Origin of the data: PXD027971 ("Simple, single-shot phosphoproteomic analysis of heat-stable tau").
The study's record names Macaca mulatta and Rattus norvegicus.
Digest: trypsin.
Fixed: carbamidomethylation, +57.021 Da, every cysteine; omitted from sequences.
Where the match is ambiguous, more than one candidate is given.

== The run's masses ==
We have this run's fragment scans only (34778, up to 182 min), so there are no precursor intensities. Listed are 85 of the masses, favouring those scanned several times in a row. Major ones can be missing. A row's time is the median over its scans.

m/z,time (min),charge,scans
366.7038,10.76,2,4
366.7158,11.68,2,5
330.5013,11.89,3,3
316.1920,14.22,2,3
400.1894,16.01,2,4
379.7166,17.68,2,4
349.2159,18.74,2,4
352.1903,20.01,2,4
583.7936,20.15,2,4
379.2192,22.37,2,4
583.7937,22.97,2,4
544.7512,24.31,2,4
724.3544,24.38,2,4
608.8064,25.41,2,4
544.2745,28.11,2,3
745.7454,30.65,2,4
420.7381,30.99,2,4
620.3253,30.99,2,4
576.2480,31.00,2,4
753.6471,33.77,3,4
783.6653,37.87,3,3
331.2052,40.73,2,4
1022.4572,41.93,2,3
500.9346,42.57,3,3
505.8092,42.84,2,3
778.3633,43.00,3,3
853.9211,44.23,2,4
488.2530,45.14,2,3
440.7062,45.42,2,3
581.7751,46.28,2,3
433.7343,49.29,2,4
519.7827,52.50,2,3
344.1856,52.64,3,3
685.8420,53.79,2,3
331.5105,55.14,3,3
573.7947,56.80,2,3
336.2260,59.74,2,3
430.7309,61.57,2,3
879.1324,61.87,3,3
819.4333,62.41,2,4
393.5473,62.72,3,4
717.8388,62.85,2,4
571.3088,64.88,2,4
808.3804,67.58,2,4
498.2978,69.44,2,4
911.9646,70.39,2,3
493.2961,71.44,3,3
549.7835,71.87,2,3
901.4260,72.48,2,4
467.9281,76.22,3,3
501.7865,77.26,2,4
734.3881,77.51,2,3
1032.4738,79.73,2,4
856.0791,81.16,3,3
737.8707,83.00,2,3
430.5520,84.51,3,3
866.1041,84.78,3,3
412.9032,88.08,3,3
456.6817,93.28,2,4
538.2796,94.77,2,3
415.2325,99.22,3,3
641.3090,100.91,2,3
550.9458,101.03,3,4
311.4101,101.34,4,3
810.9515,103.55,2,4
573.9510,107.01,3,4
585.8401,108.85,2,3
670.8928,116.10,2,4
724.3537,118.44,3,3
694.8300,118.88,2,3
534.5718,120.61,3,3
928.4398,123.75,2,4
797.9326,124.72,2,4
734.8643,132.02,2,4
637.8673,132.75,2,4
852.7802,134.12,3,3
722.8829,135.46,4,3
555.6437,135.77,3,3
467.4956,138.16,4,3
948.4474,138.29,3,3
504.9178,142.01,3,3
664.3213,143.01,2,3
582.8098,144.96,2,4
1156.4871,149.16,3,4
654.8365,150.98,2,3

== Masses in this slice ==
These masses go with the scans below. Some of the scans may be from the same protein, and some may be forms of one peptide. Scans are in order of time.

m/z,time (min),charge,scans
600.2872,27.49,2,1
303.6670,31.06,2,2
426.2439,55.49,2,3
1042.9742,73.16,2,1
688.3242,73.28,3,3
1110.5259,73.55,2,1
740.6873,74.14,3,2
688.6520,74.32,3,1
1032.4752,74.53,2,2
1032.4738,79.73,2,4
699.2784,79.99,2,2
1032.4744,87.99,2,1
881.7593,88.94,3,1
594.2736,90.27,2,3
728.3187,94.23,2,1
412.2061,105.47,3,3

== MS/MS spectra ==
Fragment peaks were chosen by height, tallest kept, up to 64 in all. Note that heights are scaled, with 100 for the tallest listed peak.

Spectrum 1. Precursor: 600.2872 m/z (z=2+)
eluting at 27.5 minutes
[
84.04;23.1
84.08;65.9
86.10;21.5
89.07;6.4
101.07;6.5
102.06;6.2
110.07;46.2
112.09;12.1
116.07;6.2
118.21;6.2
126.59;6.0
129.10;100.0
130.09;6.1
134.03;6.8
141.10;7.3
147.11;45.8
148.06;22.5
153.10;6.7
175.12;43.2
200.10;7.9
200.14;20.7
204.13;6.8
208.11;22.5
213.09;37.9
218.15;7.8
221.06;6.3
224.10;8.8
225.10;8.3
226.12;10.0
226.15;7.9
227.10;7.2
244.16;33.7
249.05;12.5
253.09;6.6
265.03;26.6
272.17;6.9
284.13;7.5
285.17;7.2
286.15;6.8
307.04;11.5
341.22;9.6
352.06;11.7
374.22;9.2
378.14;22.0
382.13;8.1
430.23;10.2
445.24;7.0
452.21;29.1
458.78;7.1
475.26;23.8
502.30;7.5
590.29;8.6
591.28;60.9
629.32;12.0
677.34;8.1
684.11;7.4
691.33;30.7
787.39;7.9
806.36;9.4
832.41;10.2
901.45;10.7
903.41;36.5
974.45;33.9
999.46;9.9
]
Explained peaks: 591.28: precursor-H2O^2+, 175.12: y1, 903.41: y9, 974.45: y10, 691.33: y7, 452.21: y9^2+, 475.26: y5, 84.04: Q-NH3 immonium, 208.11: b2-H2O, 112.09: R-NH3 immonium, 226.12: b2, 806.36: y8, 374.22: y4, 590.29: y6, 200.10: internal GAA, 284.13: internal APD, 101.07: a1
Ranking:
  QPAPDTDTGAAR (99%)

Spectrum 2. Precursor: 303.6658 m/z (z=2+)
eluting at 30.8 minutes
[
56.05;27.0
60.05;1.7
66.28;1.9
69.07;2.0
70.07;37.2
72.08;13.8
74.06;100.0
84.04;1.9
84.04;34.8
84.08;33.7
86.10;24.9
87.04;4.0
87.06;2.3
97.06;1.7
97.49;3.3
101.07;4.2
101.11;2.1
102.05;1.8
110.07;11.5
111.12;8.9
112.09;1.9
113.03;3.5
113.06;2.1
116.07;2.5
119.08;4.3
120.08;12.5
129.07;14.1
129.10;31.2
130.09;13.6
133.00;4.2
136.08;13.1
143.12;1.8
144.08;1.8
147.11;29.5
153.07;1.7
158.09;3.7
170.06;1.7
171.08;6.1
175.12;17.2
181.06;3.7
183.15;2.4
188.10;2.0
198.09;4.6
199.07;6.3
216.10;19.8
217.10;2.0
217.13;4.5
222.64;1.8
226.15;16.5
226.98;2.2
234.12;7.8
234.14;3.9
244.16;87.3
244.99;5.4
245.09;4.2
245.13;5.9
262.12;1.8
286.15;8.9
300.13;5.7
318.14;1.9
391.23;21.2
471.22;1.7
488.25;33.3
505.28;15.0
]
Explained peaks: no assignments
Ranking: unknown

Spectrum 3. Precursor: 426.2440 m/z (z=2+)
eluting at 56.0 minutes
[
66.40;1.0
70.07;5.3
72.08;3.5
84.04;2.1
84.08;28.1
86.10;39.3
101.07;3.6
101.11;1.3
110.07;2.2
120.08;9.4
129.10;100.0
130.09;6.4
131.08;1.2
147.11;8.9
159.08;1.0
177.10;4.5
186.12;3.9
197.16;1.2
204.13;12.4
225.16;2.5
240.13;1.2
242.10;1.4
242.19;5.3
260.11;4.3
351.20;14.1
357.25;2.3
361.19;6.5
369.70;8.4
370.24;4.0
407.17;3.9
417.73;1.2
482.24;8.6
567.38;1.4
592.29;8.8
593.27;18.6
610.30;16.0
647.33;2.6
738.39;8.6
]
Explained peaks: 129.10: y1-H2O, 86.10: L/I immonium, 84.08: K-NH3 immonium, 593.27: y5-NH3, 610.30: y5, 351.20: y3, 204.13: y2, 120.08: F immonium, 147.11: y1, 482.24: y4, 738.39: y6, 369.70: y6^2+, 361.19: y6-NH3^2+, 130.09: y1-NH3, 242.19: b2, 260.11: internal QM, 370.24: b3, 407.17: internal QMF, 186.12: y2-H2O, 101.07: Q immonium, 225.16: b2-NH3, 84.04: Q-NH3 immonium, 101.11: K immonium, 417.73: precursor-NH3^2+
Ranking:
  LKQMFGK (99%)

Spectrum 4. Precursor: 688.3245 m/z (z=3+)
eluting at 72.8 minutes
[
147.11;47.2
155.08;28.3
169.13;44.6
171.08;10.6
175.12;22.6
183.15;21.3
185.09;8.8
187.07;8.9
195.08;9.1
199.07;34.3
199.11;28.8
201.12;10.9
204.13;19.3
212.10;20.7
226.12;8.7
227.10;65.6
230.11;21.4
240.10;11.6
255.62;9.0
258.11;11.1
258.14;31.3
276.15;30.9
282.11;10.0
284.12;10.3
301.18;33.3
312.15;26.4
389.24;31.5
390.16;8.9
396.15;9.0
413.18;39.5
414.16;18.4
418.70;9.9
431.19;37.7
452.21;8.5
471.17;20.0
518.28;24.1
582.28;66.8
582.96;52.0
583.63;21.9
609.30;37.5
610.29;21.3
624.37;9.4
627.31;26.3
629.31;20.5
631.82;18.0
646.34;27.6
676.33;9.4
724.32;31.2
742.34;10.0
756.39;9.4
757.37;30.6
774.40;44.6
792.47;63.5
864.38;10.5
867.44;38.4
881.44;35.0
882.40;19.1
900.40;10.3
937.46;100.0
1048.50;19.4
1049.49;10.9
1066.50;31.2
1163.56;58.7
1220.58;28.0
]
Explained peaks: 937.46: y7, 582.28: y9^2+, 227.10: internal PE, 1163.56: y9, 147.11: y1, 774.40: y6, 413.18: b5-H2O, 431.19: b5, 609.30: b7-H2O, 389.24: y3, 258.14: y2-H2O, 1066.50: y8, 724.32: b8-H2O, 276.15: y2, 757.37: y6-NH3, 199.11: internal PE-CO, 155.08: internal GP, 1220.58: y10, 646.34: y5, 312.15: internal PVD, 627.31: b7, 518.28: y4, 230.11: b2, 212.10: b2-H2O, 629.31: y5-NH3, 882.40: b10-H2O, 414.16: b5-NH3, 240.10: internal QE-H2O, 258.11: internal QE, 284.12: internal GPE, 900.40: b10, 742.34: b8, 756.39: y6-H2O, 390.16: internal PEY
Ranking:
  QTSGGPVDTGPEYQQELEK (99%)

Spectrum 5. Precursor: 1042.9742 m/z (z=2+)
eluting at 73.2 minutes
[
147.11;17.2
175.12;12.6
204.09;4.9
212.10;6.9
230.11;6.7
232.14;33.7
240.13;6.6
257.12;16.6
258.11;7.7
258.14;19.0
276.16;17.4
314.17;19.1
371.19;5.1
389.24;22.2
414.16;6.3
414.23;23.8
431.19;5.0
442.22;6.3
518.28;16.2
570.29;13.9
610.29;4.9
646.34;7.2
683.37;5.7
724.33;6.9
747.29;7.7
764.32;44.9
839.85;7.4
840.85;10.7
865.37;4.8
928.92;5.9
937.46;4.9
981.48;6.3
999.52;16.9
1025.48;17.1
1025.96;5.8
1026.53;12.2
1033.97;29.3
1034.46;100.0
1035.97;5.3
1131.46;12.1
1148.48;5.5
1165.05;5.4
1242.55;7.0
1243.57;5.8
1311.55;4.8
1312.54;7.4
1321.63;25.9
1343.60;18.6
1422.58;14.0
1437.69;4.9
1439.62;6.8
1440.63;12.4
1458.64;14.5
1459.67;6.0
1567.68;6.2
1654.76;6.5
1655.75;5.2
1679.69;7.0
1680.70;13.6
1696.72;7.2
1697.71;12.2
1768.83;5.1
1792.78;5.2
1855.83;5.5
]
Relative to scan 4, the neutral mass is about 21.98 Da heavier. Recurring here: scan 4's b2, b5, y1, y2, y3, y4, y5 and y7. Shifted by that mass: that scan's y10 to 1242.55.
Explained peaks: 1034.46: precursor-NH3^2+, 1033.97: precursor-H2O^2+, 389.24: y3, 258.14: y2-H2O, 1343.60: y11, 276.16: y2, 147.11: y1, 257.12: internal QQ, 518.28: y4, 1458.64: y12, 1422.58: b14-NH3, 1680.70: b16-NH3 isotope, 1440.63: y12-H2O, 1697.71: b16 isotope, 1131.46: b12-NH3, 258.11: internal QE, 646.34: y5, 1696.72: b16, 1679.69: b16-NH3, 1242.55: y10, 212.10: b2-H2O, 724.33: b8-H2O, 1439.62: b14, 230.11: b2, 1654.76: y14, 414.16: b5-NH3, 1567.68: b15, 1855.83: y17, 1148.48: b12, 1792.78: b17-NH3, 371.19: internal QEL, 1768.83: y16, 431.19: b5, 937.46: y7, 610.29: b7-NH3, 1311.55: b13
Ranking:
  QTSGGPVDTGPEYQQELEK with a sodium ion in place of a proton (+21.982 Da); the site is not settled (90%)

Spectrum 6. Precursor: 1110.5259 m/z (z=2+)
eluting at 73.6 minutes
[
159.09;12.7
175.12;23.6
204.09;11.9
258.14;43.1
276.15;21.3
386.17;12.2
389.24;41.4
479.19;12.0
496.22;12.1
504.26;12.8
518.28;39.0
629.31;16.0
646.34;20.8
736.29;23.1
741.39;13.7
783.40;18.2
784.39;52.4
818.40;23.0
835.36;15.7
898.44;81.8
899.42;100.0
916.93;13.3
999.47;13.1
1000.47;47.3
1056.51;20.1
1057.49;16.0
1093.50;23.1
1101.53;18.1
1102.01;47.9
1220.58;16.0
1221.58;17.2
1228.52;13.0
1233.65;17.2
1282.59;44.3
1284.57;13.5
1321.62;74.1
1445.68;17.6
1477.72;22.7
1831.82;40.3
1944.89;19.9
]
Against scan 4, the neutral mass is about 157.09 Da heavier. Recurring here: scan 4's y2, y3, y4, y5 and y10. Shifted by that mass: that scan's b7 to 784.39 (b8 here), b8 to 899.42 (b9 here), b10 to 1057.49 (b11 here).
Explained peaks: 899.42: b9, 1321.62: y11, 784.39: b8, 1102.01: precursor-NH3^2+, 1000.47: b10, 258.14: y2-H2O, 389.24: y3, 1831.82: b17, 518.28: y4, 276.15: y2, 646.34: y5, 1944.89: b18, 1101.53: precursor-H2O^2+, 1221.58: y10 isotope, 1057.49: b11, 1220.58: y10, 629.31: y5-NH3, 386.17: internal QQE
Ranking:
  RQ(deam)TSGGPVDTGPEYQQELEK (80%)

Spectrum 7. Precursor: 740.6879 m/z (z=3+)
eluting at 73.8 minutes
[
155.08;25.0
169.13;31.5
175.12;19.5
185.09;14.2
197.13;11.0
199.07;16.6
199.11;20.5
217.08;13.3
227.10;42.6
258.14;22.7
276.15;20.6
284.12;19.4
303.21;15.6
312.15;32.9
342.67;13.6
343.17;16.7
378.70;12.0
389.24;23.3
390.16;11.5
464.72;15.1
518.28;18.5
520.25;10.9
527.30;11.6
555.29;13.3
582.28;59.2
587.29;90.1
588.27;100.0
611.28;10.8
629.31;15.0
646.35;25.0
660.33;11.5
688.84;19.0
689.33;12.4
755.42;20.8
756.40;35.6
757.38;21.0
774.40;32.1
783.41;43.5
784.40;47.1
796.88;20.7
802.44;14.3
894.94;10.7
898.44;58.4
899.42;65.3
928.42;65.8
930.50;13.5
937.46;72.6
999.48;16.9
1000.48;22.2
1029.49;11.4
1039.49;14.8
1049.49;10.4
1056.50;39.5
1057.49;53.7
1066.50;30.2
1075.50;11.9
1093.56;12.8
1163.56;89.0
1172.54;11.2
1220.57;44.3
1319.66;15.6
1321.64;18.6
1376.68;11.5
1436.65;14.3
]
Relative to scan 4, the neutral mass is about 157.09 Da heavier. Shared peaks include scan 4's y4, y5, y6, y7, y8, y9, y9^2+ and y10. Moved by the same mass: that scan's b5 to 588.27 (b6 here), b7 to 784.40 (b8 here), b8 to 899.42 (b9 here), b10 to 1057.49 (b11 here).
Explained peaks: 588.27: b6, 1163.56: y9, 937.46: y7, 899.42: b9, 582.28: y9^2+, 1057.49: b11, 784.40: b8, 1220.57: y10, 227.10: internal PE, 756.40: y6-H2O, 312.15: internal PVD, 774.40: y6, 169.13: internal PV-CO, 1066.50: y8, 646.35: y5, 155.08: internal GP, 389.24: y3, 258.14: y2-H2O, 1000.48: b10, 757.38: y6-NH3, 276.15: y2, 199.11: internal PE-CO, 284.12: internal GPE, 1321.64: y11, 518.28: y4, 343.17: b7^2+, 199.07: internal DT-H2O, 629.31: y5-NH3, 1039.49: b11-H2O, 1436.65: y12, 217.08: internal DT, 378.70: y6-H2O^2+, 390.16: internal PEY, 1029.49: a11, 197.13: internal PV, 520.25: b11-H2O^2+, 1049.49: y8-NH3
Ranking:
  RQ(deam)TSGGPVDTGPEYQQELEK (85%)

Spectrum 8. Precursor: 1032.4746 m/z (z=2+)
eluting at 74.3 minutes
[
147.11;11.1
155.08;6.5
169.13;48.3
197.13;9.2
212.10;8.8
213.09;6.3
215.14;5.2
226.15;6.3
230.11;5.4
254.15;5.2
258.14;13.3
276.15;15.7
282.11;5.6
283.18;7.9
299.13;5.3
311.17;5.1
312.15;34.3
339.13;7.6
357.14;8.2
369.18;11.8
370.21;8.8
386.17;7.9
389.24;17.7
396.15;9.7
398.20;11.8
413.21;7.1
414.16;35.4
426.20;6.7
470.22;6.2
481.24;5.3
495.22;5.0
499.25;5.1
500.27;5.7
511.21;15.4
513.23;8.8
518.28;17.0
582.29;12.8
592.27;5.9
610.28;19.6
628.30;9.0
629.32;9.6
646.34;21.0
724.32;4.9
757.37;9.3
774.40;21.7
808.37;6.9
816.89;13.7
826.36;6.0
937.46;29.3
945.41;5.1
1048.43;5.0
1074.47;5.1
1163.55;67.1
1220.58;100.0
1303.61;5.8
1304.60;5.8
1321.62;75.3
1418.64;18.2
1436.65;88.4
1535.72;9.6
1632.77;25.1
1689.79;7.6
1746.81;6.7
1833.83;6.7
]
Explained peaks: 1220.58: y10, 1436.65: y12, 1321.62: y11, 1163.55: y9, 169.13: internal PV-CO, 414.16: b5-NH3, 312.15: internal PVD, 937.46: y7, 1632.77: y14, 774.40: y6, 646.34: y5, 610.28: b7-NH3, 1418.64: y12-H2O, 389.24: y3, 518.28: y4, 276.15: y2, 511.21: b6-NH3, 816.89: y14^2+, 258.14: y2-H2O, 582.29: y9^2+, 369.18: internal GPVD, 147.11: y1, 1535.72: y13, 629.32: y5-NH3, 757.37: y6-NH3, 197.13: internal PV, 212.10: b2-H2O, 357.14: b4-NH3, 386.17: internal QQE, 1689.79: y15, 808.37: y14-NH3^2+, 1746.81: y16, 1833.83: y17, 155.08: internal GP, 213.09: b2-NH3, 470.22: internal PVDTG, 826.36: b9-NH3, 1303.61: y11-H2O, 1304.60: y11-NH3, 500.27: y4-H2O, 230.11: b2, 299.13: b3-H2O, 254.15: internal GPV, 499.25: internal QQEL, 311.17: internal GGPV, 724.32: b8-H2O
Ranking:
  QTSGGPVDTGPEYQQELEK via the M+1 peak (85%)

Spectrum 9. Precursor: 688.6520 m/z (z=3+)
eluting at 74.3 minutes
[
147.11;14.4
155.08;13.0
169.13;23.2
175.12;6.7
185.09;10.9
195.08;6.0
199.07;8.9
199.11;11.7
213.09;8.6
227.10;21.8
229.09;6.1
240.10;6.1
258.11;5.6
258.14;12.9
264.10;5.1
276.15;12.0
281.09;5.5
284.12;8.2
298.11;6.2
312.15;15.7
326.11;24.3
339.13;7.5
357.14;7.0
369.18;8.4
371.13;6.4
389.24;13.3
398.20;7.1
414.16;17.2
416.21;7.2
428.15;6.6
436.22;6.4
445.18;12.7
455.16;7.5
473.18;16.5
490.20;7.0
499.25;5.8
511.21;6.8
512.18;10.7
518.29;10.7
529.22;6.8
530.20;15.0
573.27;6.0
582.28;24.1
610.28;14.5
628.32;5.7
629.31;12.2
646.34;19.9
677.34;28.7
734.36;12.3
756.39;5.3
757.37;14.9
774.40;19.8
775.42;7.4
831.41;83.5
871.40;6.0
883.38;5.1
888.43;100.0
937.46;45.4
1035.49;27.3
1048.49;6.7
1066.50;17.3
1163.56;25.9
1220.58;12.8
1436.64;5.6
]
Against scan 4, the neutral mass is about 0.98 Da heavier. Shared peaks include scan 4's y3, y5, y6, y7, y8, y9, y9^2+ and y10.
Explained peaks: 937.46: y7, 1163.56: y9, 582.28: y9^2+, 646.34: y5, 774.40: y6, 1066.50: y8, 414.16: b5-H2O, 312.15: internal PVD, 757.37: y6-NH3, 610.28: b7-H2O, 147.11: y1, 389.24: y3, 258.14: y2-H2O, 1220.58: y10, 629.31: y5-NH3, 276.15: y2, 213.09: b2-H2O, 369.18: internal GPVD, 284.12: internal GPE, 357.14: b4-H2O, 511.21: b6-H2O, 529.22: b6, 1048.49: y8-H2O, 573.27: y9-H2O^2+, 1436.64: y12, 756.39: y6-H2O, 883.38: b10-H2O
Ranking:
  Q(deam)TSGGPVDTGPEYQQELEK (95%)

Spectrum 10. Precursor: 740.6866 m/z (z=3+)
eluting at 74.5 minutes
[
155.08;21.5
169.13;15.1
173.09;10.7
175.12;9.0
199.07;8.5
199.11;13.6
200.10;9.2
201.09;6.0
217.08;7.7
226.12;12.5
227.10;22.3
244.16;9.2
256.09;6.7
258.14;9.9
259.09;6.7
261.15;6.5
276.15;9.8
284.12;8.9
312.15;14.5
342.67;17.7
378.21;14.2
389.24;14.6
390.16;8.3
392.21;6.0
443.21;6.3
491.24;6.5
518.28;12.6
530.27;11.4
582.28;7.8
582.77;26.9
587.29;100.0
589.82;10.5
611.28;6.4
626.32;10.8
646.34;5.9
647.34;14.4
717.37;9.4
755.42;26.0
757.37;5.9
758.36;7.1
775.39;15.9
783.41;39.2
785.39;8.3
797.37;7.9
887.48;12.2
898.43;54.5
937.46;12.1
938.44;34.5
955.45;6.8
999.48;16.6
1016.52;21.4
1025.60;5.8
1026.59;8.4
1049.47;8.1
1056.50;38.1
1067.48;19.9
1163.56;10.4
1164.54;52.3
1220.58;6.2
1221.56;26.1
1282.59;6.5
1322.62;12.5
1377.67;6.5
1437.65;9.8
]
The same precursor as scan 7. A modification may sit on another residue here, which would move the fragments between the two sites. The peaks in common include scan 7's y2, y3, y4 and y5.
Explained peaks: 587.29: b6, 898.43: b9, 1164.54: y9, 783.41: b8, 1056.50: b11, 938.44: y7, 582.77: y9^2+, 1221.56: y10, 755.42: a8, 227.10: internal PE, 155.08: internal GP, 1067.48: y8, 342.67: b7^2+, 999.48: b10, 775.39: y6, 389.24: y3, 312.15: internal PVD, 199.11: internal PE-CO, 518.28: y4, 1322.62: y11, 530.27: b5, 258.14: y2-H2O, 276.15: y2, 1437.65: y12, 284.12: internal GPE, 199.07: internal DT-H2O, 390.16: internal PEY, 1049.47: y8-H2O, 217.08: internal DT, 758.36: y6-NH3, 1282.59: b13, 491.24: b10-H2O^2+, 611.28: y10^2+, 392.21: b8^2+, 757.37: y6-H2O, 646.34: y5
Ranking:
  RQTSGGPVDTGPEYQ(deam)QELEK (50%)
  RQTSGGPVDTGPEYQQ(deam)ELEK (45%)

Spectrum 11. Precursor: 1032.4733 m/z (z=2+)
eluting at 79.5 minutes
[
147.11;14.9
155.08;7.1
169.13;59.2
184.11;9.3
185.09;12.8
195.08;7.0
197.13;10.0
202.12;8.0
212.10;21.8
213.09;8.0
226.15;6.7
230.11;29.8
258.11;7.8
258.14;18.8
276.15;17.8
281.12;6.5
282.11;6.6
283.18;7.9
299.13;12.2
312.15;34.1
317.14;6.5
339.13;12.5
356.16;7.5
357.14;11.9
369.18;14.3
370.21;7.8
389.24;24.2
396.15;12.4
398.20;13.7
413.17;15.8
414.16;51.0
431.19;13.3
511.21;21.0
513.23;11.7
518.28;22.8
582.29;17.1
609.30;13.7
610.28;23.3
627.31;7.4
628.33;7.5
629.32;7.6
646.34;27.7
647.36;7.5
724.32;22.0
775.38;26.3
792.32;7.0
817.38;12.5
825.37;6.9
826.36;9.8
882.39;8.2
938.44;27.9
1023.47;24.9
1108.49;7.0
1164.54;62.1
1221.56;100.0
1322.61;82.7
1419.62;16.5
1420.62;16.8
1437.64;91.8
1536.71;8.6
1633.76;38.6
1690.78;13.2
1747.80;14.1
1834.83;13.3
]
Same neutral mass as scan 9, in a different charge state, but 5 min later. A modification may sit on another residue here, which would move the fragments between the two sites. Recurring here: that scan's y1, y2, y3 and y5.
Explained peaks: 1221.56: y10, 1437.64: y12, 1322.61: y11, 1164.54: y9, 169.13: internal PV-CO, 414.16: b5-NH3, 1633.76: y14, 312.15: internal PVD, 230.11: b2, 938.44: y7, 646.34: y5, 775.38: y6, 1023.47: precursor-H2O^2+, 389.24: y3, 610.28: b7-NH3, 518.28: y4, 724.32: b8-H2O, 212.10: b2-H2O, 511.21: b6-NH3, 258.14: y2-H2O, 276.15: y2, 1420.62: y12-H2O isotope, 1419.62: y12-H2O, 147.11: y1, 369.18: internal GPVD, 1747.80: y16, 609.30: b7-H2O, 1834.83: y17, 431.19: b5, 1690.78: y15, 817.38: y14^2+, 299.13: b3-H2O, 357.14: b4-NH3, 197.13: internal PV, 826.36: b9-NH3, 1536.71: y13, 882.39: b10-H2O, 202.12: a2, 213.09: b2-NH3, 258.11: internal Q(deam)Q, 356.16: b4-H2O, 628.33: y5-H2O, 627.31: b7, 155.08: internal GP, 1108.49: b12-H2O, 825.37: b9-H2O, 317.14: b3
Ranking:
  QTSGGPVDTGPEYQ(deam)QELEK (99%)

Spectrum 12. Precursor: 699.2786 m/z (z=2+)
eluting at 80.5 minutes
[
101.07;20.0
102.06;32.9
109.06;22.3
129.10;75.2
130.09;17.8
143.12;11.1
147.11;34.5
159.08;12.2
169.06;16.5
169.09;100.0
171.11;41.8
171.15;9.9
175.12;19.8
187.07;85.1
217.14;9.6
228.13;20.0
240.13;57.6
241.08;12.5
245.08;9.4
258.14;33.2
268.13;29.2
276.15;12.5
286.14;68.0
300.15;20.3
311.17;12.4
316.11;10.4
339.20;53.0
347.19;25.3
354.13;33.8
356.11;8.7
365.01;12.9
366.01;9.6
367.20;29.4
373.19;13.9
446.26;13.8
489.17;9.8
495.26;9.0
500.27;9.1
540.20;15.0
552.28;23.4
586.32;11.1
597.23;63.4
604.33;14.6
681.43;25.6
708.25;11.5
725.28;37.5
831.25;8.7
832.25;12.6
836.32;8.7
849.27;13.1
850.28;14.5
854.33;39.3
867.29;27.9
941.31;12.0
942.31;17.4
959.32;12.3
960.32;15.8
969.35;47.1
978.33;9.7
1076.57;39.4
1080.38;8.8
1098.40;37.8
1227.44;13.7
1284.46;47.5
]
Explained peaks: no assignments
Ranking: not identified

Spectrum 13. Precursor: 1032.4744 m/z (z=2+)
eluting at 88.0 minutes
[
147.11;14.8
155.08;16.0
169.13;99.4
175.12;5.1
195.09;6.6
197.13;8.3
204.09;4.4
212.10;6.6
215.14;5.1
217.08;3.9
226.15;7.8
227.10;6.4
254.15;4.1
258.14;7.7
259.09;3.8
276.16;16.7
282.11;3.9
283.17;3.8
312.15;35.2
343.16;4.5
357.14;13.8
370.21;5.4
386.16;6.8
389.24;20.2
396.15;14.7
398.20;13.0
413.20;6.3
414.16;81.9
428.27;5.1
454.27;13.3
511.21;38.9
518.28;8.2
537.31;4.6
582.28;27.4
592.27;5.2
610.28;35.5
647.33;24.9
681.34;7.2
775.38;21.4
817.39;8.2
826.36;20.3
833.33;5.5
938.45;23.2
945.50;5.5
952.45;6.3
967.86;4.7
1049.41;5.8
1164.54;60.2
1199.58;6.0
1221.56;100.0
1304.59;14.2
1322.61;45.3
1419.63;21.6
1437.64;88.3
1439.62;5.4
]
Same neutral mass as scan 9, at another charge, but 14 min later. A modification may sit on another residue here, which would move the fragments between the two sites. Recurring here: that scan's y1, y2 and y3.
Explained peaks: 1221.56: y10, 169.13: internal PV-CO, 1437.64: y12, 414.16: b5-NH3, 1164.54: y9, 1322.61: y11, 511.21: b6-NH3, 610.28: b7-NH3, 312.15: internal PVD, 647.33: y5, 938.45: y7, 1419.63: y12-H2O, 775.38: y6, 826.36: b9-NH3, 389.24: y3, 276.16: y2, 155.08: internal GP, 147.11: y1, 1304.59: y11-H2O, 357.14: b4-NH3, 197.13: internal PV, 817.39: y14^2+, 518.28: y4, 258.14: y2-H2O, 212.10: b2-H2O, 227.10: internal PE, 413.20: internal PVDT, 254.15: internal GPV, 217.08: internal DT, 259.09: internal Q(deam)E
Ranking:
  QTSGGPVDTGPEYQQ(deam)ELEK (95%)

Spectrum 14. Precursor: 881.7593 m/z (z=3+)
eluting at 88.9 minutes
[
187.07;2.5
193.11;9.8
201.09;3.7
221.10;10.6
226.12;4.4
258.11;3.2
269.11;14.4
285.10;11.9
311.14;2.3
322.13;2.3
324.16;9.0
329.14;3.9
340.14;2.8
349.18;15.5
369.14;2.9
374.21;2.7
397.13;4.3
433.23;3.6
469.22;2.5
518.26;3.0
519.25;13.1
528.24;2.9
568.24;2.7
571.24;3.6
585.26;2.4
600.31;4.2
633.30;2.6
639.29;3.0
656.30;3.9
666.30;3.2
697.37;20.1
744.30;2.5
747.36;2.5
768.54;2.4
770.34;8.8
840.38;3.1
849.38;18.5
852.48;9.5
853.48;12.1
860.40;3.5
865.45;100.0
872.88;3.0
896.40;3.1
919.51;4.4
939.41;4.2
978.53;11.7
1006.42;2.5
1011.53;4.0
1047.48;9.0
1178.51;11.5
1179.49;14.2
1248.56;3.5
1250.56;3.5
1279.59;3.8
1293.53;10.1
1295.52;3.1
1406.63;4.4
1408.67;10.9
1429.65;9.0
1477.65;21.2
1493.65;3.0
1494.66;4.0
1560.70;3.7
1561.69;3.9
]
Explained peaks: 865.45: y8, 697.37: y6, 849.38: b11-H2O, 349.18: y6^2+, 978.53: y9, 324.16: internal PPE, 770.34: b10, 600.31: y5, 329.14: b3, 656.30: b8, 1279.59: b15, 201.09: b2, 433.23: y8^2+, 258.11: internal GEA, 528.24: b6, 568.24: b7-NH3, 374.21: y3, 187.07: internal EG, 585.26: b7, 311.14: b3-H2O
Ranking:
  EAQAGAGAGGPPESVEGEALPAPPEAQR (90%)

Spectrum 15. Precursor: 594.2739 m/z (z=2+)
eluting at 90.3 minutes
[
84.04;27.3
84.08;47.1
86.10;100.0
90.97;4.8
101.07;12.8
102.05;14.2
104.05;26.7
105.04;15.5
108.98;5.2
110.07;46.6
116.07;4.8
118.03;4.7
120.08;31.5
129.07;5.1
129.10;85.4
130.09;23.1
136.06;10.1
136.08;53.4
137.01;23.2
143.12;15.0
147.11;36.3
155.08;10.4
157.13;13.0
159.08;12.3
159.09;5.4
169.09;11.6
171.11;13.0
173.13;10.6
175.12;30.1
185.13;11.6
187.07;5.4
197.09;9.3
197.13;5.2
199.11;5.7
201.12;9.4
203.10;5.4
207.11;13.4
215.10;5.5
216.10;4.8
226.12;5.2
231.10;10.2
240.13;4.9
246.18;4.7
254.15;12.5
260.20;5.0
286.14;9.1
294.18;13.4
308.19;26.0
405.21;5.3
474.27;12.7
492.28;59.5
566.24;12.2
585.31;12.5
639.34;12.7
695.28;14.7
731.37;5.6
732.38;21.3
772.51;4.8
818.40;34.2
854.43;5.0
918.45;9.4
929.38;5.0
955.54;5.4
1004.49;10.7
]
Explained peaks: 129.10: y1-H2O, 492.28: y4, 84.08: K-NH3 immonium, 147.11: y1, 120.08: F immonium, 104.05: M immonium, 130.09: y1-NH3, 294.18: y2, 474.27: y4-H2O, 159.08: a2, 187.07: b2
Ranking:
  ADM(ox)NTFPTFK (99%)

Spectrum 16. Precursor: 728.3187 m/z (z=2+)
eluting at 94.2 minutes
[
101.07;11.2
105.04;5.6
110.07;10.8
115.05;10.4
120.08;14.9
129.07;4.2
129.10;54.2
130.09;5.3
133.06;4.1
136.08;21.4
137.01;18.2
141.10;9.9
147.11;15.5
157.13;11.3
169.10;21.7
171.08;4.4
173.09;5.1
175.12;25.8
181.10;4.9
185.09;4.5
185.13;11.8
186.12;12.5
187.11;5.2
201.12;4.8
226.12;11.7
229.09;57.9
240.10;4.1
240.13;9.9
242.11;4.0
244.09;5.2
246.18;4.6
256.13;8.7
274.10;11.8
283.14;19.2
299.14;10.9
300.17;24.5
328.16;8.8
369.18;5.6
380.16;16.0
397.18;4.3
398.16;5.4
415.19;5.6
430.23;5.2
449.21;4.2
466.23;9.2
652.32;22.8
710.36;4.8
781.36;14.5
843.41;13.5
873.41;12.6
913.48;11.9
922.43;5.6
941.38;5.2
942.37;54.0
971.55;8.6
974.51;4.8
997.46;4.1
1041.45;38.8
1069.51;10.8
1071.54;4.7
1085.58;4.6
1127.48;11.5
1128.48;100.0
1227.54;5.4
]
Explained peaks: no assignments
Ranking: no peptide assigned

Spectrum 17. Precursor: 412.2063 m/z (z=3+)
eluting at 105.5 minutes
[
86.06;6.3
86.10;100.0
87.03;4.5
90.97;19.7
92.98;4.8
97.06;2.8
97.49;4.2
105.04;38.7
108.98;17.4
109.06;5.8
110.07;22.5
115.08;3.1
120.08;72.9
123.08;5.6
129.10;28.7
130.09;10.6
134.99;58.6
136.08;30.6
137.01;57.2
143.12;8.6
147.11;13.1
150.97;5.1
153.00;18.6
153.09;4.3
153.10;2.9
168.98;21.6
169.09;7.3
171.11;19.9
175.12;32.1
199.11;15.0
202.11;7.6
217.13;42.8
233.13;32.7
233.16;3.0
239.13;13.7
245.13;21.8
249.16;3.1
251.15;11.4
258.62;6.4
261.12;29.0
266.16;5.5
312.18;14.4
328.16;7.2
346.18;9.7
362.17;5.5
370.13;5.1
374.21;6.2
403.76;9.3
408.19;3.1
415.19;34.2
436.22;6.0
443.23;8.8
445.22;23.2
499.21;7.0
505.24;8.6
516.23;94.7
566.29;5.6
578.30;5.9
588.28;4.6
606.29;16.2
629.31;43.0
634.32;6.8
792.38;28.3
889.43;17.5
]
Explained peaks: 86.10: L/I immonium, 516.23: b6, 629.31: b7, 415.19: b5, 175.12: y1, 445.22: y9-H2O^2+, 889.43: y9-H2O, 606.29: y6, 328.16: b4, 499.21: b6-NH3, 588.28: y6-H2O
Ranking:
  QAAGSTLGTASDR (30%)

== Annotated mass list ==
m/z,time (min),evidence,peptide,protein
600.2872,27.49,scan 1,QPAPDTDTGAAR,ZSCAN18
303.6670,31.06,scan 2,unlabelled,-
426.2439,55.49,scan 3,LKQMFGK,ATP5PF
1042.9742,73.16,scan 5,"QTSGGPVDTGPEYQQELEK, carrying a sodium ion in place of a proton (+21.982 Da) at an undetermined site",ATP5PF
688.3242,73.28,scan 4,QTSGGPVDTGPEYQQELEK,ATP5PF
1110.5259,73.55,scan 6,RQ(deam)TSGGPVDTGPEYQQELEK (uncertain),"ATP5PF, if the peptide is right"
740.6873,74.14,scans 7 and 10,RQ(deam)TSGGPVDTGPEYQQELEK,ATP5PF
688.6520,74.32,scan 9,Q(deam)TSGGPVDTGPEYQQELEK,ATP5PF
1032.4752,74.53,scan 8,QTSGGPVDTGPEYQQELEK via the M+1 peak,ATP5PF
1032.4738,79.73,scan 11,QTSGGPVDTGPEYQ(deam)QELEK,ATP5PF
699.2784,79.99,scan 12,unlabelled,-
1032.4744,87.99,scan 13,QTSGGPVDTGPEYQQ(deam)ELEK,ATP5PF
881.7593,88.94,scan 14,EAQAGAGAGGPPESVEGEALPAPPEAQR,ZSCAN18
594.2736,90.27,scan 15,ADM(ox)NTFPTFK,ATP5PF
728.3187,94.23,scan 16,unlabelled,-
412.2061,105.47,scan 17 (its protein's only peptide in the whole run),QAAGSTLGTASDR (only a guess),"Rpain, if the peptide is right (rests on one peptide)"

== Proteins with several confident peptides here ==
- Scans 1 and 14: 2 peptides of Zinc finger and SCAN domain containing 18 (ZSCAN18, F7B3F1). These scans cover residues 369-380 and 577-604 of its 604 residues.
- Scans 3, 4, 5, 7, 8, 9, 10, 11, 13 and 15: 4 peptides of ATP synthase peripheral stalk subunit F6, mitochondrial (ATP5PF, F7E138). These scans cover residues 62-81 and 86-102 of its 116 residues. Scan 6 may belong here too.